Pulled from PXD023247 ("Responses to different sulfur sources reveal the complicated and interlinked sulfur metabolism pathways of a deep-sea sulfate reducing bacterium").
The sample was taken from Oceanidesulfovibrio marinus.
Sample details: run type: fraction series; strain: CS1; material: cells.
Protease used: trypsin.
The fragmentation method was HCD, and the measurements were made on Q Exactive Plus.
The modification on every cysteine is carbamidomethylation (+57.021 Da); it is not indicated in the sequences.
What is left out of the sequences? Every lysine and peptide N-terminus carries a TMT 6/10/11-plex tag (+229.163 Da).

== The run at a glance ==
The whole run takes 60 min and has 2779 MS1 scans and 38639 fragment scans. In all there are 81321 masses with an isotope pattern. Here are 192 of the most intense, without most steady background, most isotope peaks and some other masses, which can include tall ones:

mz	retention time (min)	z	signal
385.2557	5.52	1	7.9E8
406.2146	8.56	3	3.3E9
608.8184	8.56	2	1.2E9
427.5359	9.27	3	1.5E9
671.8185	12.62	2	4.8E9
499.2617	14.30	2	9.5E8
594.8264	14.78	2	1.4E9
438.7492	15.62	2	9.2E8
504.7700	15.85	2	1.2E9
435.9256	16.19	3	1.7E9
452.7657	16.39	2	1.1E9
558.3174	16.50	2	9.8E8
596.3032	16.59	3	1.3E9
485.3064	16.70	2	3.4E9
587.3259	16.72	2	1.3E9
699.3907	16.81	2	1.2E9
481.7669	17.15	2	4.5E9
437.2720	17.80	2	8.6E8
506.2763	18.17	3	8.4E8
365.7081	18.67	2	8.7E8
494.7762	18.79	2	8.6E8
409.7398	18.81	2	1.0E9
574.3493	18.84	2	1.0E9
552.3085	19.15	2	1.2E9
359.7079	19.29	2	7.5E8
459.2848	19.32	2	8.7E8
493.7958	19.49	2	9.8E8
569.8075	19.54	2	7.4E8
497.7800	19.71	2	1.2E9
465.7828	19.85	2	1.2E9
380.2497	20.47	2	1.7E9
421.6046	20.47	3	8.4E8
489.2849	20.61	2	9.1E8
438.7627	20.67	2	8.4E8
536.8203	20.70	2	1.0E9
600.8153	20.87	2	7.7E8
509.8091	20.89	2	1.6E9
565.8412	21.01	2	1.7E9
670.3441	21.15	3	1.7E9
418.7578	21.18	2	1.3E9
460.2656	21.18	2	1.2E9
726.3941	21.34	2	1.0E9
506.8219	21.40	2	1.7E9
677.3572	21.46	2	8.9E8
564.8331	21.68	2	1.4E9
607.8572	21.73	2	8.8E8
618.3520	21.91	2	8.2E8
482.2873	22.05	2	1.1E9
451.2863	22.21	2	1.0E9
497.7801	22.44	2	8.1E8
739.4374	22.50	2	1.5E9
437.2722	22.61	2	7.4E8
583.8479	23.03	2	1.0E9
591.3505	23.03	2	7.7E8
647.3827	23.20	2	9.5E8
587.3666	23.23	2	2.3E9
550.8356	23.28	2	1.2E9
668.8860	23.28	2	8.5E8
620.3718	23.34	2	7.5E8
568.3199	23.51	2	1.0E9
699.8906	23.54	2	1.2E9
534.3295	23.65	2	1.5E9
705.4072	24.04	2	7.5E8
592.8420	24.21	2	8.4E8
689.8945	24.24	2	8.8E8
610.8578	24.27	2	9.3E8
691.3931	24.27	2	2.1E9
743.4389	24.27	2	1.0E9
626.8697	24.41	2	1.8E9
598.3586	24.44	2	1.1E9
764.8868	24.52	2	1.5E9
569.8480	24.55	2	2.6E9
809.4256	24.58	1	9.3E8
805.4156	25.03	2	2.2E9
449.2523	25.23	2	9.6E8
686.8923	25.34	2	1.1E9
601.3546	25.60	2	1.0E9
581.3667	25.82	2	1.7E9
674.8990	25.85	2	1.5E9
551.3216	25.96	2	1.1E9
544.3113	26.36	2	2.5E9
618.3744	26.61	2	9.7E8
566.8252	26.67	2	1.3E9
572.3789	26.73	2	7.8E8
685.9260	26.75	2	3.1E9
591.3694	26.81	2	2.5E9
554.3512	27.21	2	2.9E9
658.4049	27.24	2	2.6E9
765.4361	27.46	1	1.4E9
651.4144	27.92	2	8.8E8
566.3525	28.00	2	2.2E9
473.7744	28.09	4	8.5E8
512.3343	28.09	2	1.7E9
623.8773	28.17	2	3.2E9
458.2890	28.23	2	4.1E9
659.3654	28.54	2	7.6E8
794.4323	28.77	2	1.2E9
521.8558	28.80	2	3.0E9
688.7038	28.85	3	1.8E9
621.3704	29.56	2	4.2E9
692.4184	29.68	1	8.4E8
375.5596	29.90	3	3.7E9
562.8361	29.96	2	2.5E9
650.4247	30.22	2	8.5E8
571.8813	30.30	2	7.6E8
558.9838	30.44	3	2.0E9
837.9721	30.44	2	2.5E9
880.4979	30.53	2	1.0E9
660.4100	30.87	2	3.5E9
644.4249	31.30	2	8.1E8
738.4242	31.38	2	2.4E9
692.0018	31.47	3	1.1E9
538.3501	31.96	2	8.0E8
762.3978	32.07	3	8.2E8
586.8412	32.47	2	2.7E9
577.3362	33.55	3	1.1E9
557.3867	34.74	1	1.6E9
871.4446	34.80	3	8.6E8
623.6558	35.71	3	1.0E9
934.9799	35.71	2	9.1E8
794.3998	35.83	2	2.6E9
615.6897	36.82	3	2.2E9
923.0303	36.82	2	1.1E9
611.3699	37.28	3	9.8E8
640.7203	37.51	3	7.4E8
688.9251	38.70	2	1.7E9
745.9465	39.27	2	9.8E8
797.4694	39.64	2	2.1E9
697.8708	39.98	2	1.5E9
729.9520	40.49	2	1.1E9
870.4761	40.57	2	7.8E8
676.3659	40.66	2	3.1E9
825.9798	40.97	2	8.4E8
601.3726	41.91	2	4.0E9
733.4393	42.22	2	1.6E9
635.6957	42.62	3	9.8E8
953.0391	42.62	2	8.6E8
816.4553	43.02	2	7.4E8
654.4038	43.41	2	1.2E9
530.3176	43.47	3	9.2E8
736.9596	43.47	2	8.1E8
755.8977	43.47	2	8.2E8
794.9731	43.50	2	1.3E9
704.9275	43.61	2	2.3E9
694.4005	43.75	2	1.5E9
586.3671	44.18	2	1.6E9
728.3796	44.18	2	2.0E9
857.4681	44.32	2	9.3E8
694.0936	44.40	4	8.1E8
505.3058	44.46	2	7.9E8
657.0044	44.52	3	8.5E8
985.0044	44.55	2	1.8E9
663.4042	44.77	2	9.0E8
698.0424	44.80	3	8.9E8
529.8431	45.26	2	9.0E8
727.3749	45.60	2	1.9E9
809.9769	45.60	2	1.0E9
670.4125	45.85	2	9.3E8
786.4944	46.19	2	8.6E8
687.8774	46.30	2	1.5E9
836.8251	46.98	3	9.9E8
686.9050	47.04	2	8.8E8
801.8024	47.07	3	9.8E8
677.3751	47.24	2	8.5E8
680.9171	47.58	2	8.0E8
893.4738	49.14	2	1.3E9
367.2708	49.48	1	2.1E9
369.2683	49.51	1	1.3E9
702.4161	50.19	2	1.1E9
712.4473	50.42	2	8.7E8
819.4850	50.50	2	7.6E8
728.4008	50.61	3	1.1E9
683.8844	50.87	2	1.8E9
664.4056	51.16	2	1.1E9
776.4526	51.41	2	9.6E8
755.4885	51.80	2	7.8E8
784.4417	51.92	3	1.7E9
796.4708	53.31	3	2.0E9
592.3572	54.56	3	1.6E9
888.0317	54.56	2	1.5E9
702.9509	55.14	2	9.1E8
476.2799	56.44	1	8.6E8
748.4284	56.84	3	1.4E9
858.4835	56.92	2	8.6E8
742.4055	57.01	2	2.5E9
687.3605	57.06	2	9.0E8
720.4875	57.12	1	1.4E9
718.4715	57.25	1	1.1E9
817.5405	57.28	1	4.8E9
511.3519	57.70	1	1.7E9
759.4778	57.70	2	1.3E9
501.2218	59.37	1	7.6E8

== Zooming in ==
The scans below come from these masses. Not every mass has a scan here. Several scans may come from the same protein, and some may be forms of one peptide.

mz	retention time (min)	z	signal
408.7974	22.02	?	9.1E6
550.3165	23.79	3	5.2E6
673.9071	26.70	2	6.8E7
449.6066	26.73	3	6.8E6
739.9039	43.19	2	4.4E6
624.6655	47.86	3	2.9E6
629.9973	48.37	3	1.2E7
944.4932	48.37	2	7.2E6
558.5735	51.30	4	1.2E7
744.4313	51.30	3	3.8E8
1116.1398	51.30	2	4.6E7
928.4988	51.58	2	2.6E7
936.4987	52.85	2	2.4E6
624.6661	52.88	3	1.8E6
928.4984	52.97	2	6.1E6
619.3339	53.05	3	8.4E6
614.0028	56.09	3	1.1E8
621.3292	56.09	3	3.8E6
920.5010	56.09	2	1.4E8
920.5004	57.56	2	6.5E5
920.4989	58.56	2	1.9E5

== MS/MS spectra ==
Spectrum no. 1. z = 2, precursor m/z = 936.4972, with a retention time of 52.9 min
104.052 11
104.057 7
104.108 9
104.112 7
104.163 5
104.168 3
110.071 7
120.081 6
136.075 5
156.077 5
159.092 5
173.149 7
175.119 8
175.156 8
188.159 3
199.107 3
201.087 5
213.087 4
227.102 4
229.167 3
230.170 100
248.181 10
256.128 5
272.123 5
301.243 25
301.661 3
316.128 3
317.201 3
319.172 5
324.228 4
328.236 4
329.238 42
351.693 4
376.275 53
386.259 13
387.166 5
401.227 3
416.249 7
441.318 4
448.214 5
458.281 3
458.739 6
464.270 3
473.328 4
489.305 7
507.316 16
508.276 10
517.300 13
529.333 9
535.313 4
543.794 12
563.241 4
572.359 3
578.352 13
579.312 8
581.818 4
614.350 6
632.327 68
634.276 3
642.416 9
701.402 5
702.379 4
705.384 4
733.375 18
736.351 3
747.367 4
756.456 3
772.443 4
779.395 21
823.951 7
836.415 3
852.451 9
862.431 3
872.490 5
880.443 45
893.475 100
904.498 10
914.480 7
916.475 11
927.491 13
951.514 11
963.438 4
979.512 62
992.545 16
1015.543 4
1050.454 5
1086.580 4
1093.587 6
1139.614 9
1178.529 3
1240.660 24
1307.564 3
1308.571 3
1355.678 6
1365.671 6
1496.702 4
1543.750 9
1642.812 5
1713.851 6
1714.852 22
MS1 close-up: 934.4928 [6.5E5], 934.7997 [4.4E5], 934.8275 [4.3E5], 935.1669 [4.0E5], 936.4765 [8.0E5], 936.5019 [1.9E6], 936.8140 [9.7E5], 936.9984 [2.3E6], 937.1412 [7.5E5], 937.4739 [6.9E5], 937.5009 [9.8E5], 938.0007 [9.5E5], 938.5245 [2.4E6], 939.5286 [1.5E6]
Top hit: VGMDTFVPW(diox)AMK
Est. probability: 90%
Source protein: Amino acid ABC transporter substrate-binding protein (DQK91_17565, A0A6P1ZCS0)
Peak assignments: 104.052 = immonium M | 120.081 = immonium F | 159.092 = immonium W | 230.170 = intact tag | 301.243 = a1 | 316.128 = PW(diox) internal | 329.238 = b1 | 376.275 = y1 | 386.259 = b2 | 387.166 = PW(diox)A internal | 489.305 = a3 | 507.316 = y2 | 517.300 = b3 | 578.352 = y3 | 632.327 = b4 | 705.384 = a5 | 733.375 = b5 | 779.395 = y4-17 | 852.451 = a6 | 862.431 = b6-18 | 880.443 = b6 | 893.475 = y5 | 927.491 = parent-18^2 | 951.514 = a7 | 979.512 = b7 | 992.545 = y6 | 1139.614 = y7 | 1240.660 = y8 | 1355.678 = y9 | 1365.671 = b10 | 1496.702 = b11 | 1543.750 = y11

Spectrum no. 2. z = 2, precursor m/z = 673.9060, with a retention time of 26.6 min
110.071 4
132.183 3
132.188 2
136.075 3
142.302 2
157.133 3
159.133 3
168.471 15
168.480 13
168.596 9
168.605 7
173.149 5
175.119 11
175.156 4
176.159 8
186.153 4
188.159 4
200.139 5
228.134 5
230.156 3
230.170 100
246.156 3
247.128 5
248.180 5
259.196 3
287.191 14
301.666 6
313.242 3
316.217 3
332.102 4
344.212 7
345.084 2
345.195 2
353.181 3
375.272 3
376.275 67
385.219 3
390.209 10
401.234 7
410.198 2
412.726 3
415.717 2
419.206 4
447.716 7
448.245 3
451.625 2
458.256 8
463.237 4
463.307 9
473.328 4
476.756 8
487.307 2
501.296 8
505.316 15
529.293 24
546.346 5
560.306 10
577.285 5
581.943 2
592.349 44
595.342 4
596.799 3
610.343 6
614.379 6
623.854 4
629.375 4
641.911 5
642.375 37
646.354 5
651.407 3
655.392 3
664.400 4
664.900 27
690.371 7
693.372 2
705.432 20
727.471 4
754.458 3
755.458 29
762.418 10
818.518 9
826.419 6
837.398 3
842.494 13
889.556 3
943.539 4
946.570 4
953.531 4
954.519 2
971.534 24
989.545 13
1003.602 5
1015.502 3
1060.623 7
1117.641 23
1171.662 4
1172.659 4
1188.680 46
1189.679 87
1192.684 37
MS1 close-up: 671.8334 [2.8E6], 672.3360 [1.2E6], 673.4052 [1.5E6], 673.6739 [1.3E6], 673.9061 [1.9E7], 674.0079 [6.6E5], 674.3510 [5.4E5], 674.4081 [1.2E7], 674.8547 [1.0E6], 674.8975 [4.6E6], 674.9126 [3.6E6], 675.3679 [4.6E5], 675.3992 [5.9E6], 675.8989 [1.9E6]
Top hit: GGGGALLSEK
Est. probability: 99%
Source protein: Ribose-5-phosphate isomerase A (rpiA, A0ABX6NJ92)
Peak assignments: 230.170 = intact tag | 259.196 = a1 | 287.191 = b1 | 316.217 = a2 | 344.212 = b2 | 376.275 = y1 | 401.234 = b3 | 458.256 = b4 | 487.307 = y2-18 | 501.296 = a5 | 505.316 = y2 | 529.293 = b5 | 592.349 = y3 | 614.379 = a6 | 642.375 = b6 | 664.900 = parent-18^2 | 705.432 = y4 | 755.458 = b7 | 818.518 = y5 | 842.494 = b8 | 889.556 = y6 | 943.539 = a9 | 946.570 = y7 | 953.531 = b9-18 | 971.534 = b9 | 1003.602 = y8 | 1060.623 = y9

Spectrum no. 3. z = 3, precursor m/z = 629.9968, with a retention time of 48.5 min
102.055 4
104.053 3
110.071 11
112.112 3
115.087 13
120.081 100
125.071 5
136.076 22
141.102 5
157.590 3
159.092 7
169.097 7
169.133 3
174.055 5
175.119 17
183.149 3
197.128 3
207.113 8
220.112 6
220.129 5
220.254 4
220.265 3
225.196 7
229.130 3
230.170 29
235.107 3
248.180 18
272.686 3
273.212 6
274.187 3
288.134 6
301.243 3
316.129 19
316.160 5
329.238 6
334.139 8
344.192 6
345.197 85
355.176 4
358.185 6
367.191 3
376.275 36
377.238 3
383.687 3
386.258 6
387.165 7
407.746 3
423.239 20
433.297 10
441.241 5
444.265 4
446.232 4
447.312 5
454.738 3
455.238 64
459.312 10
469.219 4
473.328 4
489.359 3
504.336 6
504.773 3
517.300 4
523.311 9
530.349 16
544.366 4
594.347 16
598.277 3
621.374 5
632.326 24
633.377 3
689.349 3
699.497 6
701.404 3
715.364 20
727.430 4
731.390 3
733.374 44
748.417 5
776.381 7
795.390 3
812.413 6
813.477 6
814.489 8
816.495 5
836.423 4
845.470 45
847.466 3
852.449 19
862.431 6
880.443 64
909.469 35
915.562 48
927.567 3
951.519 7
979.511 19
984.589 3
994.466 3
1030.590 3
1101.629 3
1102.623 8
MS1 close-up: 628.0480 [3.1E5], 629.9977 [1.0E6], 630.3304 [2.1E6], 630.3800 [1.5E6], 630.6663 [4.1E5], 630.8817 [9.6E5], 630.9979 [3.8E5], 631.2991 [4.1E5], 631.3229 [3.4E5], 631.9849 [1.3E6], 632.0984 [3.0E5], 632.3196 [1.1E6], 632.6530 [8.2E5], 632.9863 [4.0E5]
Compared with scan 1, the neutral mass is about 15.99 Da heavier. Recurring here: that scan's b1, b2, b3, b4, b5, b6, b7 and y1. Shifted by that mass: scan 1's y2 to 523.311, y3 to 594.347, y5 to 909.469.
Top hit: VGMDTFVPW(diox)AM(ox)K
Est. probability: 90%
Source protein: Amino acid ABC transporter substrate-binding protein (DQK91_17565, A0A6P1ZCS0)
Peak assignments: 104.053 = immonium M | 120.081 = immonium F | 159.092 = immonium W | 169.133 = VP-28 internal | 197.128 = VP internal | 230.170 = intact tag | 288.134 = PW(diox)-28 internal | 301.243 = a1 | 316.129 = PW(diox) internal | 329.238 = b1 | 376.275 = y1 | 386.258 = b2 | 387.165 = PW(diox)A internal | 423.239 = y5-64^2 | 455.238 = y5^2 | 459.312 = y2-64 | 504.773 = y6^2 | 517.300 = b3 | 523.311 = y2 | 530.349 = y3-64 | 594.347 = y3 | 632.326 = b4 | 715.364 = b5-18 | 733.374 = b5 | 748.417 = y4-64 | 795.390 = y4-17 | 812.413 = y4 | 845.470 = y5-64 | 852.449 = a6 | 862.431 = b6-18 | 880.443 = b6 | 909.469 = y5 | 951.519 = a7 | 979.511 = b7

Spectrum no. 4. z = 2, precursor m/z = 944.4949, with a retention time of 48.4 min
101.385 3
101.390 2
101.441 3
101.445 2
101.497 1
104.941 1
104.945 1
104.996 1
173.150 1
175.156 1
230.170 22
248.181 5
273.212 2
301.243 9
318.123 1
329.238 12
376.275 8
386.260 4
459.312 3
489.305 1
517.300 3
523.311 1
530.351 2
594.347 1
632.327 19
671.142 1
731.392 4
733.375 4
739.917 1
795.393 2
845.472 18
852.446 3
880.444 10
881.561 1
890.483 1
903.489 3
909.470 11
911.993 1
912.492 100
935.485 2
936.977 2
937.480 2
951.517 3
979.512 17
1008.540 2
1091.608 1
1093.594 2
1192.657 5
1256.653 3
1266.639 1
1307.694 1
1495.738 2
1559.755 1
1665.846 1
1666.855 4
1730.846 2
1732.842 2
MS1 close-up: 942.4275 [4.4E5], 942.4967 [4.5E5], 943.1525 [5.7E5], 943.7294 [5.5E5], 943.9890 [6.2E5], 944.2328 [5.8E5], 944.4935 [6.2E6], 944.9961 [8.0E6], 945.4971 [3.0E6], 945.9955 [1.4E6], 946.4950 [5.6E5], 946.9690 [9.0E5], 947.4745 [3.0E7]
The same neutral mass as scan 3, at another charge and at about the same time. Recurring here: scan 3's b4, b5, b6, b7, y1, y2, y3 and y5.
Top hit: VGMDTFVPW(diox)AM(ox)K
Est. probability: 90%
Source protein: Amino acid ABC transporter substrate-binding protein (DQK91_17565, A0A6P1ZCS0)
Peak assignments: 230.170 = intact tag | 301.243 = a1 | 329.238 = b1 | 376.275 = y1 | 386.260 = b2 | 459.312 = y2-64 | 489.305 = a3 | 517.300 = b3 | 523.311 = y2 | 530.351 = y3-64 | 594.347 = y3 | 632.327 = b4 | 733.375 = b5 | 795.393 = y4-17 | 845.472 = y5-64 | 852.446 = a6 | 880.444 = b6 | 909.470 = y5 | 912.492 = parent-64^2 | 935.485 = parent-18^2 | 951.517 = a7 | 979.512 = b7 | 1008.540 = y6 | 1091.608 = y7-64 | 1192.657 = y8-64 | 1256.653 = y8 | 1495.738 = y11-64 | 1559.755 = y11

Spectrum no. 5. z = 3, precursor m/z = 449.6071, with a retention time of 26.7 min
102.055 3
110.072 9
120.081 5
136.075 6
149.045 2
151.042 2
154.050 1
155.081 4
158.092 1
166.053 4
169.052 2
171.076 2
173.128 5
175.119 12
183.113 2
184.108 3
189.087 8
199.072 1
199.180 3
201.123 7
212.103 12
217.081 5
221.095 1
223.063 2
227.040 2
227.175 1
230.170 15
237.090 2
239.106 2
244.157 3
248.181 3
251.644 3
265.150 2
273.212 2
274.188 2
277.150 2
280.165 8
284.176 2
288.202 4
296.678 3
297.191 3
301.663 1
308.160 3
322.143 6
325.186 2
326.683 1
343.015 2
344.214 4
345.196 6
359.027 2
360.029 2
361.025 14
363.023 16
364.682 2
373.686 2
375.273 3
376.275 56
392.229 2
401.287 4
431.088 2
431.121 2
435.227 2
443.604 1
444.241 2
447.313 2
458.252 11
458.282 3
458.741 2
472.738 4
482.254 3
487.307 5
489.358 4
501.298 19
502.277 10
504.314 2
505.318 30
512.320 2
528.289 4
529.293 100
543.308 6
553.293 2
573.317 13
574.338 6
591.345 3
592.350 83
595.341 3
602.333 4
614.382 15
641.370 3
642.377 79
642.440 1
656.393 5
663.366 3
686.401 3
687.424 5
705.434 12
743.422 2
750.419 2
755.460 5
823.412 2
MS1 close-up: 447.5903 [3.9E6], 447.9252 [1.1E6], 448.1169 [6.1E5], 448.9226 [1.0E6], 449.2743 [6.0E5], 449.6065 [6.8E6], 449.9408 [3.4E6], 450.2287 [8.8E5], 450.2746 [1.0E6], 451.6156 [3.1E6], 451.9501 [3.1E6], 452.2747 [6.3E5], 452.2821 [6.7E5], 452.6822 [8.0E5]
Same neutral mass as scan 2, in a different charge state and at about the same time. The peaks in common include scan 2's b4, b5, b6, b7, y1, y2, y3 and y4.
Top hit: GGGGALLSEK
Est. probability: 99%
Source protein: Ribose-5-phosphate isomerase A (rpiA, A0ABX6NJ92)
Peak assignments: 102.055 = immonium E | 173.128 = LS-28 internal | 183.113 = LS-18 internal | 189.087 = SE-28 internal | 199.072 = SE-18 internal | 199.180 = LL-28 internal | 201.123 = LS internal | 217.081 = SE internal | 227.175 = LL internal | 230.170 = intact tag | 244.157 = y2-18^2 | 296.678 = y3^2 | 344.214 = b2 | 376.275 = y1 | 443.604 = parent-18^3 | 458.252 = b4 | 487.307 = y2-18 | 501.298 = a5 | 505.318 = y2 | 529.293 = b5 | 574.338 = y3-18 | 592.350 = y3 | 614.382 = a6 | 642.377 = b6 | 687.424 = y4-18 | 705.434 = y4 | 755.460 = b7

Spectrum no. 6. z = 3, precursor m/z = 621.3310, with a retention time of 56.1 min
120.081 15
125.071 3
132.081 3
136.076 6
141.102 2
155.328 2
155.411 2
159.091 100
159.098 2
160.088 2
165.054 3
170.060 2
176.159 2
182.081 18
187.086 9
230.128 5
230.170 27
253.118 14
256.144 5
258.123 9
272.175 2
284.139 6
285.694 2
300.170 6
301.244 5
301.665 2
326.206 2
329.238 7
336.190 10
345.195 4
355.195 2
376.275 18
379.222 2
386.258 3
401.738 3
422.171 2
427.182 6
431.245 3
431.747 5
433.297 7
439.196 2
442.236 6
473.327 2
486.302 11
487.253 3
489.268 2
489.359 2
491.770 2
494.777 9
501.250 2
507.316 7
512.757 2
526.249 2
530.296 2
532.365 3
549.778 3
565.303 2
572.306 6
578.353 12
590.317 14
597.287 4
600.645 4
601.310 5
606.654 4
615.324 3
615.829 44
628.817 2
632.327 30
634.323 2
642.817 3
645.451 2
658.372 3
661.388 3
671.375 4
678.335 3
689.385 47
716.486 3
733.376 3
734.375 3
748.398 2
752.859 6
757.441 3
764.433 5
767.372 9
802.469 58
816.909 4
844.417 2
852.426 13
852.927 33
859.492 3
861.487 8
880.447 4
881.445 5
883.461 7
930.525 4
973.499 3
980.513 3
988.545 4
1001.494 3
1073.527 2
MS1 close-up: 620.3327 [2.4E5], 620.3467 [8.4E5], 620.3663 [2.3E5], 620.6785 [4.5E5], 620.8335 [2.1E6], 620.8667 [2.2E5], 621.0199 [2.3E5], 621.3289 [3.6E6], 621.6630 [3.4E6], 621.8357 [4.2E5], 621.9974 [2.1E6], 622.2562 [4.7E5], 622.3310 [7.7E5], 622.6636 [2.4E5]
Top hit: no confident match

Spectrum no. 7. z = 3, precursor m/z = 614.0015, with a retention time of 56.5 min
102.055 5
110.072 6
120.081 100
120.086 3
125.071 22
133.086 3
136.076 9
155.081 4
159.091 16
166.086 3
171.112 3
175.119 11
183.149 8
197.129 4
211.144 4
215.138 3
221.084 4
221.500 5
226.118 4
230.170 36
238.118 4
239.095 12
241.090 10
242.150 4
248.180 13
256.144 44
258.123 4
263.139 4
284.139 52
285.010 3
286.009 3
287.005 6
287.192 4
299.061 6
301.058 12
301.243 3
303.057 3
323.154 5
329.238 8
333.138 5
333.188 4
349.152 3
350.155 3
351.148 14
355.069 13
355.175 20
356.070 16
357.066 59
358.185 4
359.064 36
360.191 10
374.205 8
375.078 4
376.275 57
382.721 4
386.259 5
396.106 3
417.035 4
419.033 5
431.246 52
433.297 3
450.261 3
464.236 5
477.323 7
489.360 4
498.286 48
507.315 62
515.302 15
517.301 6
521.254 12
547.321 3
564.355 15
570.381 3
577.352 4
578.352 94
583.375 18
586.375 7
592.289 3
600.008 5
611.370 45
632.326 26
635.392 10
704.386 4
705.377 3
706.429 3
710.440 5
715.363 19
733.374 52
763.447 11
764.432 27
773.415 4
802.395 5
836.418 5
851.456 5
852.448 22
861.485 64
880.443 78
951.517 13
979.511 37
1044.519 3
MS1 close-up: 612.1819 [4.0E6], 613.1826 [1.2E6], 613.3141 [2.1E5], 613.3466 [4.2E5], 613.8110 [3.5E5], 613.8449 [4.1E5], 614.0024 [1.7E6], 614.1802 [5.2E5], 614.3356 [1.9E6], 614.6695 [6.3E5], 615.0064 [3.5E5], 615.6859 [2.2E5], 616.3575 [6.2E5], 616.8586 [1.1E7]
Relative to scan 1, this peptide measures about 32.00 Da lighter. The peaks in common include scan 1's b3, b4, b5, b6, b7, y1, y2 and y3. Shifted by that mass: scan 1's y5 to 861.485.
Top hit: VGMDTFVPWAMK
Est. probability: 99%
Source protein: Amino acid ABC transporter substrate-binding protein (DQK91_17565, A0A6P1ZCS0)
Peak assignments: 120.081 = immonium F | 159.091 = immonium W | 197.129 = VP internal | 230.170 = intact tag | 256.144 = PW-28 internal | 258.123 = WA internal | 284.139 = PW internal | 301.243 = a1 | 329.238 = b1 | 355.175 = PWA internal | 374.205 = y4-17^2 | 376.275 = y1 | 382.721 = y4^2 | 386.259 = b2 | 431.246 = y5^2 | 507.315 = y2 | 517.301 = b3 | 578.352 = y3 | 632.326 = b4 | 705.377 = a5 | 715.363 = b5-18 | 733.374 = b5 | 764.432 = y4 | 852.448 = a6 | 861.485 = y5 | 880.443 = b6 | 951.517 = a7 | 979.511 = b7

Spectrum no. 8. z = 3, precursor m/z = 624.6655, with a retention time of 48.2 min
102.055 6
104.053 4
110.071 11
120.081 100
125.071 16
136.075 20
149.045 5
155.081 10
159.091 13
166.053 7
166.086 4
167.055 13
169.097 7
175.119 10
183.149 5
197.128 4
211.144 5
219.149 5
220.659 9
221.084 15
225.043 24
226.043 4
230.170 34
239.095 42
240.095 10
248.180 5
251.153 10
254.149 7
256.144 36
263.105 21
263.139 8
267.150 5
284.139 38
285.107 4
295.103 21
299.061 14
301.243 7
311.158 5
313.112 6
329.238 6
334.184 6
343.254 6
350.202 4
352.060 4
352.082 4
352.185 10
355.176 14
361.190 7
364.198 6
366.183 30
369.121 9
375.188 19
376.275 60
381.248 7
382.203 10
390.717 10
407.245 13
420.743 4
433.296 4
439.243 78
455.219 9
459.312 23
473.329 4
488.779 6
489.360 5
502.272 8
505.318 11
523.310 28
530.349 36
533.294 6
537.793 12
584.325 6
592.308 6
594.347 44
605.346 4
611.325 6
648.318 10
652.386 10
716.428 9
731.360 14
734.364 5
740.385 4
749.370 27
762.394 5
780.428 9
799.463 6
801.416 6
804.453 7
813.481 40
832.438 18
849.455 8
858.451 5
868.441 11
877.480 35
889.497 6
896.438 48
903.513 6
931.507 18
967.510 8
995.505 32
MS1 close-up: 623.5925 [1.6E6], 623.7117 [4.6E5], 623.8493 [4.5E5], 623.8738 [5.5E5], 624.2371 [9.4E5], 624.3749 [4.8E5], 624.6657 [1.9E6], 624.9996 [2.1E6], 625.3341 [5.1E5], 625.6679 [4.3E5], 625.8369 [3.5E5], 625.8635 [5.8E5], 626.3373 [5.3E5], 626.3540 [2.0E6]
Compared with scan 3, this peptide measures about 15.99 Da lighter. Recurring here: that scan's b1, y1, y2 and y3.
Top hit: VGM(ox)DTFVPWAM(ox)K
Est. probability: 99%
Source protein: Amino acid ABC transporter substrate-binding protein (DQK91_17565, A0A6P1ZCS0)
Peak assignments: 104.053 = immonium M | 120.081 = immonium F | 159.091 = immonium W | 230.170 = intact tag | 301.243 = a1 | 329.238 = b1 | 355.176 = PWA internal | 376.275 = y1 | 382.203 = y4-17^2 | 390.717 = y4^2 | 407.245 = y5-64^2 | 439.243 = y5^2 | 459.312 = y2-64 | 488.779 = y6^2 | 523.310 = y2 | 530.349 = y3-64 | 533.294 = b3 | 584.325 = b4-64 | 594.347 = y3 | 648.318 = b4 | 716.428 = y4-64 | 731.360 = b5-18 | 749.370 = b5 | 780.428 = y4 | 813.481 = y5-64 | 832.438 = b6-64 | 868.441 = a6 | 877.480 = y5 | 896.438 = b6 | 931.507 = b7-64 | 967.510 = a7 | 995.505 = b7

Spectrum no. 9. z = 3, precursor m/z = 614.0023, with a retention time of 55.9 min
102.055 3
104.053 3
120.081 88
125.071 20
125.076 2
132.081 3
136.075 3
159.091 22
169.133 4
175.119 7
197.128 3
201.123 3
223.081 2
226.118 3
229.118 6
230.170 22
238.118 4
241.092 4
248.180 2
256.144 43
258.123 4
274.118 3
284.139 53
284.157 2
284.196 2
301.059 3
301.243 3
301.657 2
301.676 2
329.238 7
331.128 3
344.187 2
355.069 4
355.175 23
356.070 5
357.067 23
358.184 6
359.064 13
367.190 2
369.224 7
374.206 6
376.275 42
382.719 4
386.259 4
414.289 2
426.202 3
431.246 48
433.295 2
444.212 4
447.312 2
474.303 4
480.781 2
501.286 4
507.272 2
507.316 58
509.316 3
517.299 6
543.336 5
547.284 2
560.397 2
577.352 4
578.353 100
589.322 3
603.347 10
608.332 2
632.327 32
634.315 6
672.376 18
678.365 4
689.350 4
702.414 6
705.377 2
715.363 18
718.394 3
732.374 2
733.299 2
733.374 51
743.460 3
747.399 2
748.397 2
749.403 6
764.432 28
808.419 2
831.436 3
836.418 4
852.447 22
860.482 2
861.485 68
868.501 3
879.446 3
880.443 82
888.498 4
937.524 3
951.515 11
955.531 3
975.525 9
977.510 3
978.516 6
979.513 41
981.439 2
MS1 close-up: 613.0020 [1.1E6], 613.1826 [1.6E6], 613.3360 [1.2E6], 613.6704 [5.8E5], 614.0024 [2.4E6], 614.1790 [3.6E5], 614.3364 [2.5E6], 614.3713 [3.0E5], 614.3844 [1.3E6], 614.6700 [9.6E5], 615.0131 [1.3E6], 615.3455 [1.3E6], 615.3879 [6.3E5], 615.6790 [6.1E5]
Same precursor as scan 7. The peaks in common include scan 7's b7, y1, y2, y3, y4, y4^2, y5 and y5^2.
Top hit: VGMDTFVPWAMK
Est. probability: 99%
Source protein: Amino acid ABC transporter substrate-binding protein (DQK91_17565, A0A6P1ZCS0)
Peak assignments: 104.053 = immonium M | 120.081 = immonium F | 159.091 = immonium W | 169.133 = VP-28 internal | 197.128 = VP internal | 230.170 = intact tag | 256.144 = PW-28 internal | 258.123 = WA internal | 284.139 = PW internal | 301.243 = a1 | 329.238 = b1 | 355.175 = PWA internal | 374.206 = y4-17^2 | 376.275 = y1 | 382.719 = y4^2 | 386.259 = b2 | 431.246 = y5^2 | 480.781 = y6^2 | 507.316 = y2 | 517.299 = b3 | 578.353 = y3 | 632.327 = b4 | 705.377 = a5 | 715.363 = b5-18 | 733.374 = b5 | 747.399 = y4-17 | 764.432 = y4 | 852.447 = a6 | 861.485 = y5 | 880.443 = b6 | 951.515 = a7 | 979.513 = b7
Apparently also in the isolation window: VYDAALDLLSDSVAR/3 at m/z 613.00, with 175.119 = y1 | 547.284 = y5 | 634.315 = y6 | 678.365 = b4 | 749.403 = b5 | 860.482 = y8 | 977.510 = b7

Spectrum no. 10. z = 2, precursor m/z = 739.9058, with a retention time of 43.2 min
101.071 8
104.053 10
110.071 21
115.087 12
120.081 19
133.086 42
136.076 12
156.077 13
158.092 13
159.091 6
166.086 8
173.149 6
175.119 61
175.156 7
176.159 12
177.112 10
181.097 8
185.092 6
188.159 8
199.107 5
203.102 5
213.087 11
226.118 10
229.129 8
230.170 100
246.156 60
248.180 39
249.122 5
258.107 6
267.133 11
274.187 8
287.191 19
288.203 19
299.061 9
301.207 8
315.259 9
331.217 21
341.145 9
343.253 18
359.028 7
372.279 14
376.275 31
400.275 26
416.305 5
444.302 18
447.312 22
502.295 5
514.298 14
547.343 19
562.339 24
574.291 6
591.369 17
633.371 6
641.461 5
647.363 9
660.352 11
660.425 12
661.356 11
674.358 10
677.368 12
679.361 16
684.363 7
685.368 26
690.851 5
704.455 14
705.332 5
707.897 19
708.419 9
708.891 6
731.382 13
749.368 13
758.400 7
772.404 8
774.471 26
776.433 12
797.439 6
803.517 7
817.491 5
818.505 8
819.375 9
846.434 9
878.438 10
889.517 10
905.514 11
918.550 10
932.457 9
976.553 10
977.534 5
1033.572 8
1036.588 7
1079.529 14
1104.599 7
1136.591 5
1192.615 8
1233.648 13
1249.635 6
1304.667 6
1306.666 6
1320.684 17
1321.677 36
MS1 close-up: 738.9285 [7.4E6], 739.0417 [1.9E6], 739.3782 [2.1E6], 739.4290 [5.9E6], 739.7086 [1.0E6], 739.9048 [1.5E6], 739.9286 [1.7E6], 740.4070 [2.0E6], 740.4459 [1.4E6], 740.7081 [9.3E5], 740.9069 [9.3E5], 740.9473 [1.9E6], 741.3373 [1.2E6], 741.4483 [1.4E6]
Top hit: GLFLNMAQEAR
Est. probability: 99%
Source protein: Ribose-5-phosphate isomerase A (rpiA, A0ABX6NJ92)
Peak assignments: 101.071 = immonium Q | 104.053 = immonium M | 120.081 = immonium F | 158.092 = y1-17 | 175.119 = y1 | 229.129 = y2-17 | 230.170 = intact tag | 246.156 = y2 | 287.191 = b1 | 372.279 = a2 | 400.275 = b2 | 547.343 = b3 | 574.291 = y5 | 660.425 = b4 | 705.332 = y6 | 731.382 = parent-17^2 | 774.471 = b5 | 819.375 = y7 | 905.514 = b6 | 932.457 = y8 | 976.553 = b7 | 1079.529 = y9 | 1104.599 = b8 | 1192.615 = y10 | 1233.648 = b9 | 1304.667 = b10

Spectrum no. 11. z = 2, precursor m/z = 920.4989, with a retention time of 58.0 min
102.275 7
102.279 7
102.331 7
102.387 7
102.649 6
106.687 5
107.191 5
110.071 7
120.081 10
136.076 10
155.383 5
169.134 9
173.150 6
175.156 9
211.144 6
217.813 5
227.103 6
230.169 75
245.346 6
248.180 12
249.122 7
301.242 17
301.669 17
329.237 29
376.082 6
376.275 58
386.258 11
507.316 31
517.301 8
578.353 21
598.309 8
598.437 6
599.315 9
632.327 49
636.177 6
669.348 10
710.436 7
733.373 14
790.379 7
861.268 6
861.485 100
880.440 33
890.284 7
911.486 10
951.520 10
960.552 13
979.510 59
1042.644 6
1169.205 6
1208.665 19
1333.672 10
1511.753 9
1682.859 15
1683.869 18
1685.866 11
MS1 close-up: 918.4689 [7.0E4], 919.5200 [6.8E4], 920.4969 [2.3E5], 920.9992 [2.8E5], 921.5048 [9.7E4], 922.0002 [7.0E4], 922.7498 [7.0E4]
The same neutral mass as scan 7, at another charge, but 2 min later. Shared peaks include scan 7's b4, b5, b6, b7, y1, y2, y3 and y5.
Top hit: VGMDTFVPWAMK
Est. probability: 99%
Source protein: Amino acid ABC transporter substrate-binding protein (DQK91_17565, A0A6P1ZCS0)
Peak assignments: 120.081 = immonium F | 230.169 = intact tag | 249.122 = TF internal | 301.242 = a1 | 329.237 = b1 | 376.275 = y1 | 386.258 = b2 | 507.316 = y2 | 517.301 = b3 | 578.353 = y3 | 632.327 = b4 | 733.373 = b5 | 861.485 = y5 | 880.440 = b6 | 911.486 = parent-18^2 | 951.520 = a7 | 960.552 = y6 | 979.510 = b7 | 1208.665 = y8 | 1333.672 = b10 | 1511.753 = y11

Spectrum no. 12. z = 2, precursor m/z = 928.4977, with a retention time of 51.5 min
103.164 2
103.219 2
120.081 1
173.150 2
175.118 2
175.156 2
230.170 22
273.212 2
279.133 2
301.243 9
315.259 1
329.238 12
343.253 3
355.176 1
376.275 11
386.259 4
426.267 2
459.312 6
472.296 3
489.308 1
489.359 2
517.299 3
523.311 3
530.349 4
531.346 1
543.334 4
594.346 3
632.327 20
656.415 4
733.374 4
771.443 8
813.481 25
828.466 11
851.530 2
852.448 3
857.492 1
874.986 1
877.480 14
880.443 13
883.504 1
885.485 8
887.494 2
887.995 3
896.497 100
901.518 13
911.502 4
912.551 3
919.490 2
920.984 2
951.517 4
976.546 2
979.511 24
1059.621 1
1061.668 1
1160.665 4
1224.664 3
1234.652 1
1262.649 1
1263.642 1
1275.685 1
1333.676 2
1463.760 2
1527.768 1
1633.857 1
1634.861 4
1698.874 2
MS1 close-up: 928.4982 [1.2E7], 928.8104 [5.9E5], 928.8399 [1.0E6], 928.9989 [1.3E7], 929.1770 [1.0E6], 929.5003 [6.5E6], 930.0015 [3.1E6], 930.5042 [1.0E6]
Relative to scan 8, this peptide measures about 15.99 Da lighter. Shared peaks include scan 8's b1, y1, y2, y3 and y5. Shifted by that mass: that scan's b3 to 517.299, b4 to 632.327, b5 to 733.374, b6 to 880.443, b7 to 979.511.
Top hit: VGMDTFVPWAM(ox)K
Est. probability: 99%
Source protein: Amino acid ABC transporter substrate-binding protein (DQK91_17565, A0A6P1ZCS0)
Peak assignments: 120.081 = immonium F | 230.170 = intact tag | 301.243 = a1 | 329.238 = b1 | 355.176 = PWA internal | 376.275 = y1 | 386.259 = b2 | 459.312 = y2-64 | 489.308 = a3 | 517.299 = b3 | 523.311 = y2 | 530.349 = y3-64 | 594.346 = y3 | 632.327 = b4 | 733.374 = b5 | 813.481 = y5-64 | 852.448 = a6 | 877.480 = y5 | 880.443 = b6 | 896.497 = parent-64^2 | 912.551 = y6-64 | 919.490 = parent-18^2 | 951.517 = a7 | 976.546 = y6 | 979.511 = b7 | 1059.621 = y7-64 | 1160.665 = y8-64 | 1224.664 = y8 | 1234.652 = a9 | 1262.649 = b9 | 1263.642 = b9 iso1 | 1275.685 = y9-64 | 1333.676 = b10 | 1463.760 = y11-64

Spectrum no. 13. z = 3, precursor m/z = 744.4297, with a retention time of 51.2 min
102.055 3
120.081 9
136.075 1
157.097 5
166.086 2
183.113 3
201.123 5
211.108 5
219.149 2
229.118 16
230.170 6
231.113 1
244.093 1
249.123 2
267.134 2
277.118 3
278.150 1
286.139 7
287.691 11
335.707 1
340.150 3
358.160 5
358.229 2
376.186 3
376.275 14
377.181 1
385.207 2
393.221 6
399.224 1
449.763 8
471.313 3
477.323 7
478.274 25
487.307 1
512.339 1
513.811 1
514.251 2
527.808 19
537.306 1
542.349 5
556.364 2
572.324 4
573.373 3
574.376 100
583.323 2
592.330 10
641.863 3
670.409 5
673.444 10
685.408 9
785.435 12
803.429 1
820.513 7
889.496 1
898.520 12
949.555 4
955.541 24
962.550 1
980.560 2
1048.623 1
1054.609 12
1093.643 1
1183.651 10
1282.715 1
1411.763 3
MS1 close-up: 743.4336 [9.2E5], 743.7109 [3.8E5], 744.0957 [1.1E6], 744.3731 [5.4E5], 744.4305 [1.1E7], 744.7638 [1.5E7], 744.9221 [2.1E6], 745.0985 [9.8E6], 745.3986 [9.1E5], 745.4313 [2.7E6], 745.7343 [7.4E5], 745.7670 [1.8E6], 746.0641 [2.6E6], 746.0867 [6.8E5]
Top hit: QLAQDLGVEVEFVPTK
Est. probability: 99%
Source protein: Amino acid ABC transporter substrate-binding protein (DQK91_17565, A0A6P1ZCS0)
Peak assignments: 102.055 = immonium E | 120.081 = immonium F | 157.097 = GV internal | 201.123 = DL-28 internal | 229.118 = DL internal | 230.170 = intact tag | 244.093 = QD internal | 249.123 = EF-28 internal | 277.118 = EF internal | 286.139 = DLG internal | 287.691 = y3^2 | 340.150 = EVE-18 internal | 358.160 = EVE internal | 358.229 = b1 | 376.186 = VEF internal | 376.275 = y1 | 385.207 = DLGV internal | 399.224 = LGVE internal | 471.313 = b2 | 477.323 = y2 | 542.349 = b3 | 556.364 = y3-18 | 574.376 = y3 | 670.409 = b4 | 673.444 = y4 | 785.435 = b5 | 820.513 = y5 | 898.520 = b6 | 949.555 = y6 | 955.541 = b7 | 1048.623 = y7 | 1054.609 = b8 | 1183.651 = b9 | 1282.715 = b10 | 1411.763 = b11

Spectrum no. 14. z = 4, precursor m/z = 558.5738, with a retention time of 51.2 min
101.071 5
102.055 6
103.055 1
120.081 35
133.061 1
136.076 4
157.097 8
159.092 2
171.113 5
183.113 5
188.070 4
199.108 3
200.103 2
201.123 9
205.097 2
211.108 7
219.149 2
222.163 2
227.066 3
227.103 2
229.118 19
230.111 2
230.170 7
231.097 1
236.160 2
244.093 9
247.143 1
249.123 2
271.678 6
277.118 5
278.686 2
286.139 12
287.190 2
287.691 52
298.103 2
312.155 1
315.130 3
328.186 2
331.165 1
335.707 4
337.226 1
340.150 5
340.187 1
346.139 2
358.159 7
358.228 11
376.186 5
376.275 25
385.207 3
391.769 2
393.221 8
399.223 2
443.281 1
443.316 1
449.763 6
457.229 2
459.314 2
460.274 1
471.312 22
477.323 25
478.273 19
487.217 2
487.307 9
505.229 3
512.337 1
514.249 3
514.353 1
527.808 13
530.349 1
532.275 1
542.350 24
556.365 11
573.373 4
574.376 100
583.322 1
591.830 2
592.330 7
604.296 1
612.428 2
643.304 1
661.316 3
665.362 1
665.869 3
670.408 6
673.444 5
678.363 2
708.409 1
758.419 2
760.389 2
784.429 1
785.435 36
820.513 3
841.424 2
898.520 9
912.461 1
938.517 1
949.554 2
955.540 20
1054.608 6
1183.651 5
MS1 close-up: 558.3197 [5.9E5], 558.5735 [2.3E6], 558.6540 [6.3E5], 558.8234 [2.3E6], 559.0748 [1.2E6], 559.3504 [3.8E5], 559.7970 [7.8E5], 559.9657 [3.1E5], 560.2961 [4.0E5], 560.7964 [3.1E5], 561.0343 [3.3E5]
The same neutral mass as scan 13, in a different charge state and at about the same time. Shared peaks include that scan's b9, y1, y2, y3, y3^2, y4, y5 and y6.
Top hit: QLAQDLGVEVEFVPTK
Est. probability: 99%
Source protein: Amino acid ABC transporter substrate-binding protein (DQK91_17565, A0A6P1ZCS0)
Peak assignments: 101.071 = immonium Q | 102.055 = immonium E | 120.081 = immonium F | 157.097 = GV internal | 171.113 = LG internal | 199.108 = PT internal | 200.103 = AQ internal | 201.123 = DL-28 internal | 219.149 = FV-28 internal | 229.118 = DL internal | 230.170 = intact tag | 244.093 = QD internal | 247.143 = FV internal | 249.123 = EF-28 internal | 277.118 = EF internal | 278.686 = y3-18^2 | 286.139 = DLG internal | 287.691 = y3^2 | 315.130 = AQD internal | 328.186 = VEV internal | 337.226 = y4^2 | 340.150 = EVE-18 internal | 358.159 = EVE internal | 358.228 = b1 | 376.186 = VEF internal | 376.275 = y1 | 385.207 = DLGV internal | 399.223 = LGVE internal | 443.316 = a2 | 457.229 = VEVE internal | 459.314 = y2-18 | 471.312 = b2 | 477.323 = y2 | 505.229 = EVEF internal | 514.353 = a3 | 542.350 = b3 | 556.365 = y3-18 | 574.376 = y3 | 670.408 = b4 | 673.444 = y4 | 785.435 = b5 | 820.513 = y5 | 898.520 = b6 | 938.517 = b7-17 | 949.554 = y6 | 955.540 = b7 | 1054.608 = b8 | 1183.651 = b9

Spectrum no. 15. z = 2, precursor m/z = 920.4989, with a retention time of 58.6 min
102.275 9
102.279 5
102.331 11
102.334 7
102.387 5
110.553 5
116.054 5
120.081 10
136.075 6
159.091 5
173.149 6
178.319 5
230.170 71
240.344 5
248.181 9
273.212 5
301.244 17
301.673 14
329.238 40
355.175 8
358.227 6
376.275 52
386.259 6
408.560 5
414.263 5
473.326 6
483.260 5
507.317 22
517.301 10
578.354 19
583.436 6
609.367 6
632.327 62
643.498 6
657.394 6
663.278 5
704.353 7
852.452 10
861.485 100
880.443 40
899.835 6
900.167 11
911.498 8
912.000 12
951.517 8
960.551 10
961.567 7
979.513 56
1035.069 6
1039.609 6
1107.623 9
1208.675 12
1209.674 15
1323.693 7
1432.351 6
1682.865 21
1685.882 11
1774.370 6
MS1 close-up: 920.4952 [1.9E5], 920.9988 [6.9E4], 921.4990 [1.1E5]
Same precursor as scan 11. Shared peaks include that scan's b6, b7, y1, y2, y3, y5, y6 and y8.
Top hit: VGMDTFVPWAMK
Est. probability: 99%
Source protein: Amino acid ABC transporter substrate-binding protein (DQK91_17565, A0A6P1ZCS0)
Peak assignments: 120.081 = immonium F | 159.091 = immonium W | 230.170 = intact tag | 301.244 = a1 | 329.238 = b1 | 355.175 = PWA internal | 376.275 = y1 | 386.259 = b2 | 507.317 = y2 | 517.301 = b3 | 578.354 = y3 | 632.327 = b4 | 852.452 = a6 | 861.485 = y5 | 880.443 = b6 | 911.498 = parent-18^2 | 912.000 = parent-18^2 iso1 | 951.517 = a7 | 960.551 = y6 | 979.513 = b7 | 1107.623 = y7 | 1208.675 = y8 | 1209.674 = y8 iso1 | 1323.693 = y9

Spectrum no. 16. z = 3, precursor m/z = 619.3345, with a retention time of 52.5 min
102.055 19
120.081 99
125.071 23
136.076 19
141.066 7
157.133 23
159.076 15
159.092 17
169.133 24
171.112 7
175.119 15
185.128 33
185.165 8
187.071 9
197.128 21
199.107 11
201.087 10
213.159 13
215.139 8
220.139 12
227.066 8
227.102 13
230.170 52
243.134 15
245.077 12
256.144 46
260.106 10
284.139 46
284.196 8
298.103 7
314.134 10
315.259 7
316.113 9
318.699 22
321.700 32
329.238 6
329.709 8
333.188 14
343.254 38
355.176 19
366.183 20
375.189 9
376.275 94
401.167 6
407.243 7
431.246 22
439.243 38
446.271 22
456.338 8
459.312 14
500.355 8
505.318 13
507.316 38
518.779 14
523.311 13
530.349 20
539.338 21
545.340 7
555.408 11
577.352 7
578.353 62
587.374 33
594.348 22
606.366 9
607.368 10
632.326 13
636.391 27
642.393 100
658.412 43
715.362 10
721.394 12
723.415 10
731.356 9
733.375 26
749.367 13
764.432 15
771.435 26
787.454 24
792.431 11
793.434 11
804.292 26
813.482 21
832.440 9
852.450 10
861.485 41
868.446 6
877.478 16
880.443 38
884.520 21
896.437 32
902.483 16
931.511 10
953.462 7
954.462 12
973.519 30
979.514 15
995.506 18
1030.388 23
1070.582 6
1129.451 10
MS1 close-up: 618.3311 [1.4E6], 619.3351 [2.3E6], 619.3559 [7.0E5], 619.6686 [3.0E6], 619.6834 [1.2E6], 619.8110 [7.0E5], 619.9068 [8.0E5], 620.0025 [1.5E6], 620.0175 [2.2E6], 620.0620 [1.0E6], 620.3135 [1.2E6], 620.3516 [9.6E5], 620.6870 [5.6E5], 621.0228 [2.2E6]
Relative to scan 8, the neutral mass is about 15.99 Da lighter. Shared peaks include that scan's b1, b5, b6, b7 and y1. Moved by the same mass, divided by the ion's charge: that scan's y2 to 507.316, y3 to 578.353, y4 to 764.432, y5 to 861.485, y5^2 to 431.246.
Top hit: VGM(ox)DTFVPWAMK
Est. probability: 98%
Source protein: Amino acid ABC transporter substrate-binding protein (DQK91_17565, A0A6P1ZCS0)
Peak assignments: 120.081 = immonium F | 159.092 = immonium W | 230.170 = intact tag | 329.238 = b1 | 355.176 = PWA internal | 376.275 = y1 | 431.246 = y5^2 | 507.316 = y2 | 578.353 = y3 | 731.356 = b5-18 | 749.367 = b5 | 764.432 = y4 | 832.440 = b6-64 | 861.485 = y5 | 868.446 = a6 | 896.437 = b6 | 931.511 = b7-64 | 995.506 = b7

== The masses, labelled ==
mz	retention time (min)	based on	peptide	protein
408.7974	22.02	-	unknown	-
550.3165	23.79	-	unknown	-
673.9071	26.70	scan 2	GGGGALLSEK	rpiA
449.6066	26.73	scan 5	GGGGALLSEK	rpiA
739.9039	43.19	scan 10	GLFLNMAQEAR	rpiA
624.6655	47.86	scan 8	VGM(ox)DTFVPWAM(ox)K	Amino acid ABC transporter substrate-binding protein (A0A6P1ZCS0)
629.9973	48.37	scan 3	VGMDTFVPW(diox)AM(ox)K	Amino acid ABC transporter substrate-binding protein (A0A6P1ZCS0)
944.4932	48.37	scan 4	VGMDTFVPW(diox)AM(ox)K	Amino acid ABC transporter substrate-binding protein (A0A6P1ZCS0)
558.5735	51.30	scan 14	QLAQDLGVEVEFVPTK	Amino acid ABC transporter substrate-binding protein (A0A6P1ZCS0)
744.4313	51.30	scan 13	QLAQDLGVEVEFVPTK	Amino acid ABC transporter substrate-binding protein (A0A6P1ZCS0)
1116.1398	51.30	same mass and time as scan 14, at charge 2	QLAQDLGVEVEFVPTK	Amino acid ABC transporter substrate-binding protein (A0A6P1ZCS0)
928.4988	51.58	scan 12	VGMDTFVPWAM(ox)K	Amino acid ABC transporter substrate-binding protein (A0A6P1ZCS0)
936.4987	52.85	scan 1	VGMDTFVPW(diox)AMK	Amino acid ABC transporter substrate-binding protein (A0A6P1ZCS0)
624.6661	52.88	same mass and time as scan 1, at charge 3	VGMDTFVPW(diox)AMK	Amino acid ABC transporter substrate-binding protein (A0A6P1ZCS0)
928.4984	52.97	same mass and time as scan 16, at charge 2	VGM(ox)DTFVPWAMK	Amino acid ABC transporter substrate-binding protein (A0A6P1ZCS0)
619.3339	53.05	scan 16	VGM(ox)DTFVPWAMK	Amino acid ABC transporter substrate-binding protein (A0A6P1ZCS0)
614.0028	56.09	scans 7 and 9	VGMDTFVPWAMK	Amino acid ABC transporter substrate-binding protein (A0A6P1ZCS0)
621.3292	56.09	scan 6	unknown	-
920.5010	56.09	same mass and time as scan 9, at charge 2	VGMDTFVPWAMK	Amino acid ABC transporter substrate-binding protein (A0A6P1ZCS0)
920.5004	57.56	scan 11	VGMDTFVPWAMK	Amino acid ABC transporter substrate-binding protein (A0A6P1ZCS0)
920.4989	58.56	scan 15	VGMDTFVPWAMK	Amino acid ABC transporter substrate-binding protein (A0A6P1ZCS0)

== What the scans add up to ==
- Scans 1, 3, 4, 7, 8, 9, 11, 12, 13, 14, 15 and 16: 2 peptides of Amino acid ABC transporter substrate-binding protein (DQK91_17565, A0A6P1ZCS0). These scans cover residues 50-61 and 77-92 of its 277 residues.
- Scans 2, 5 and 10: 2 peptides of Ribose-5-phosphate isomerase A (rpiA, A0ABX6NJ92). These scans cover residues 101-110 and 209-219 of its 231 residues.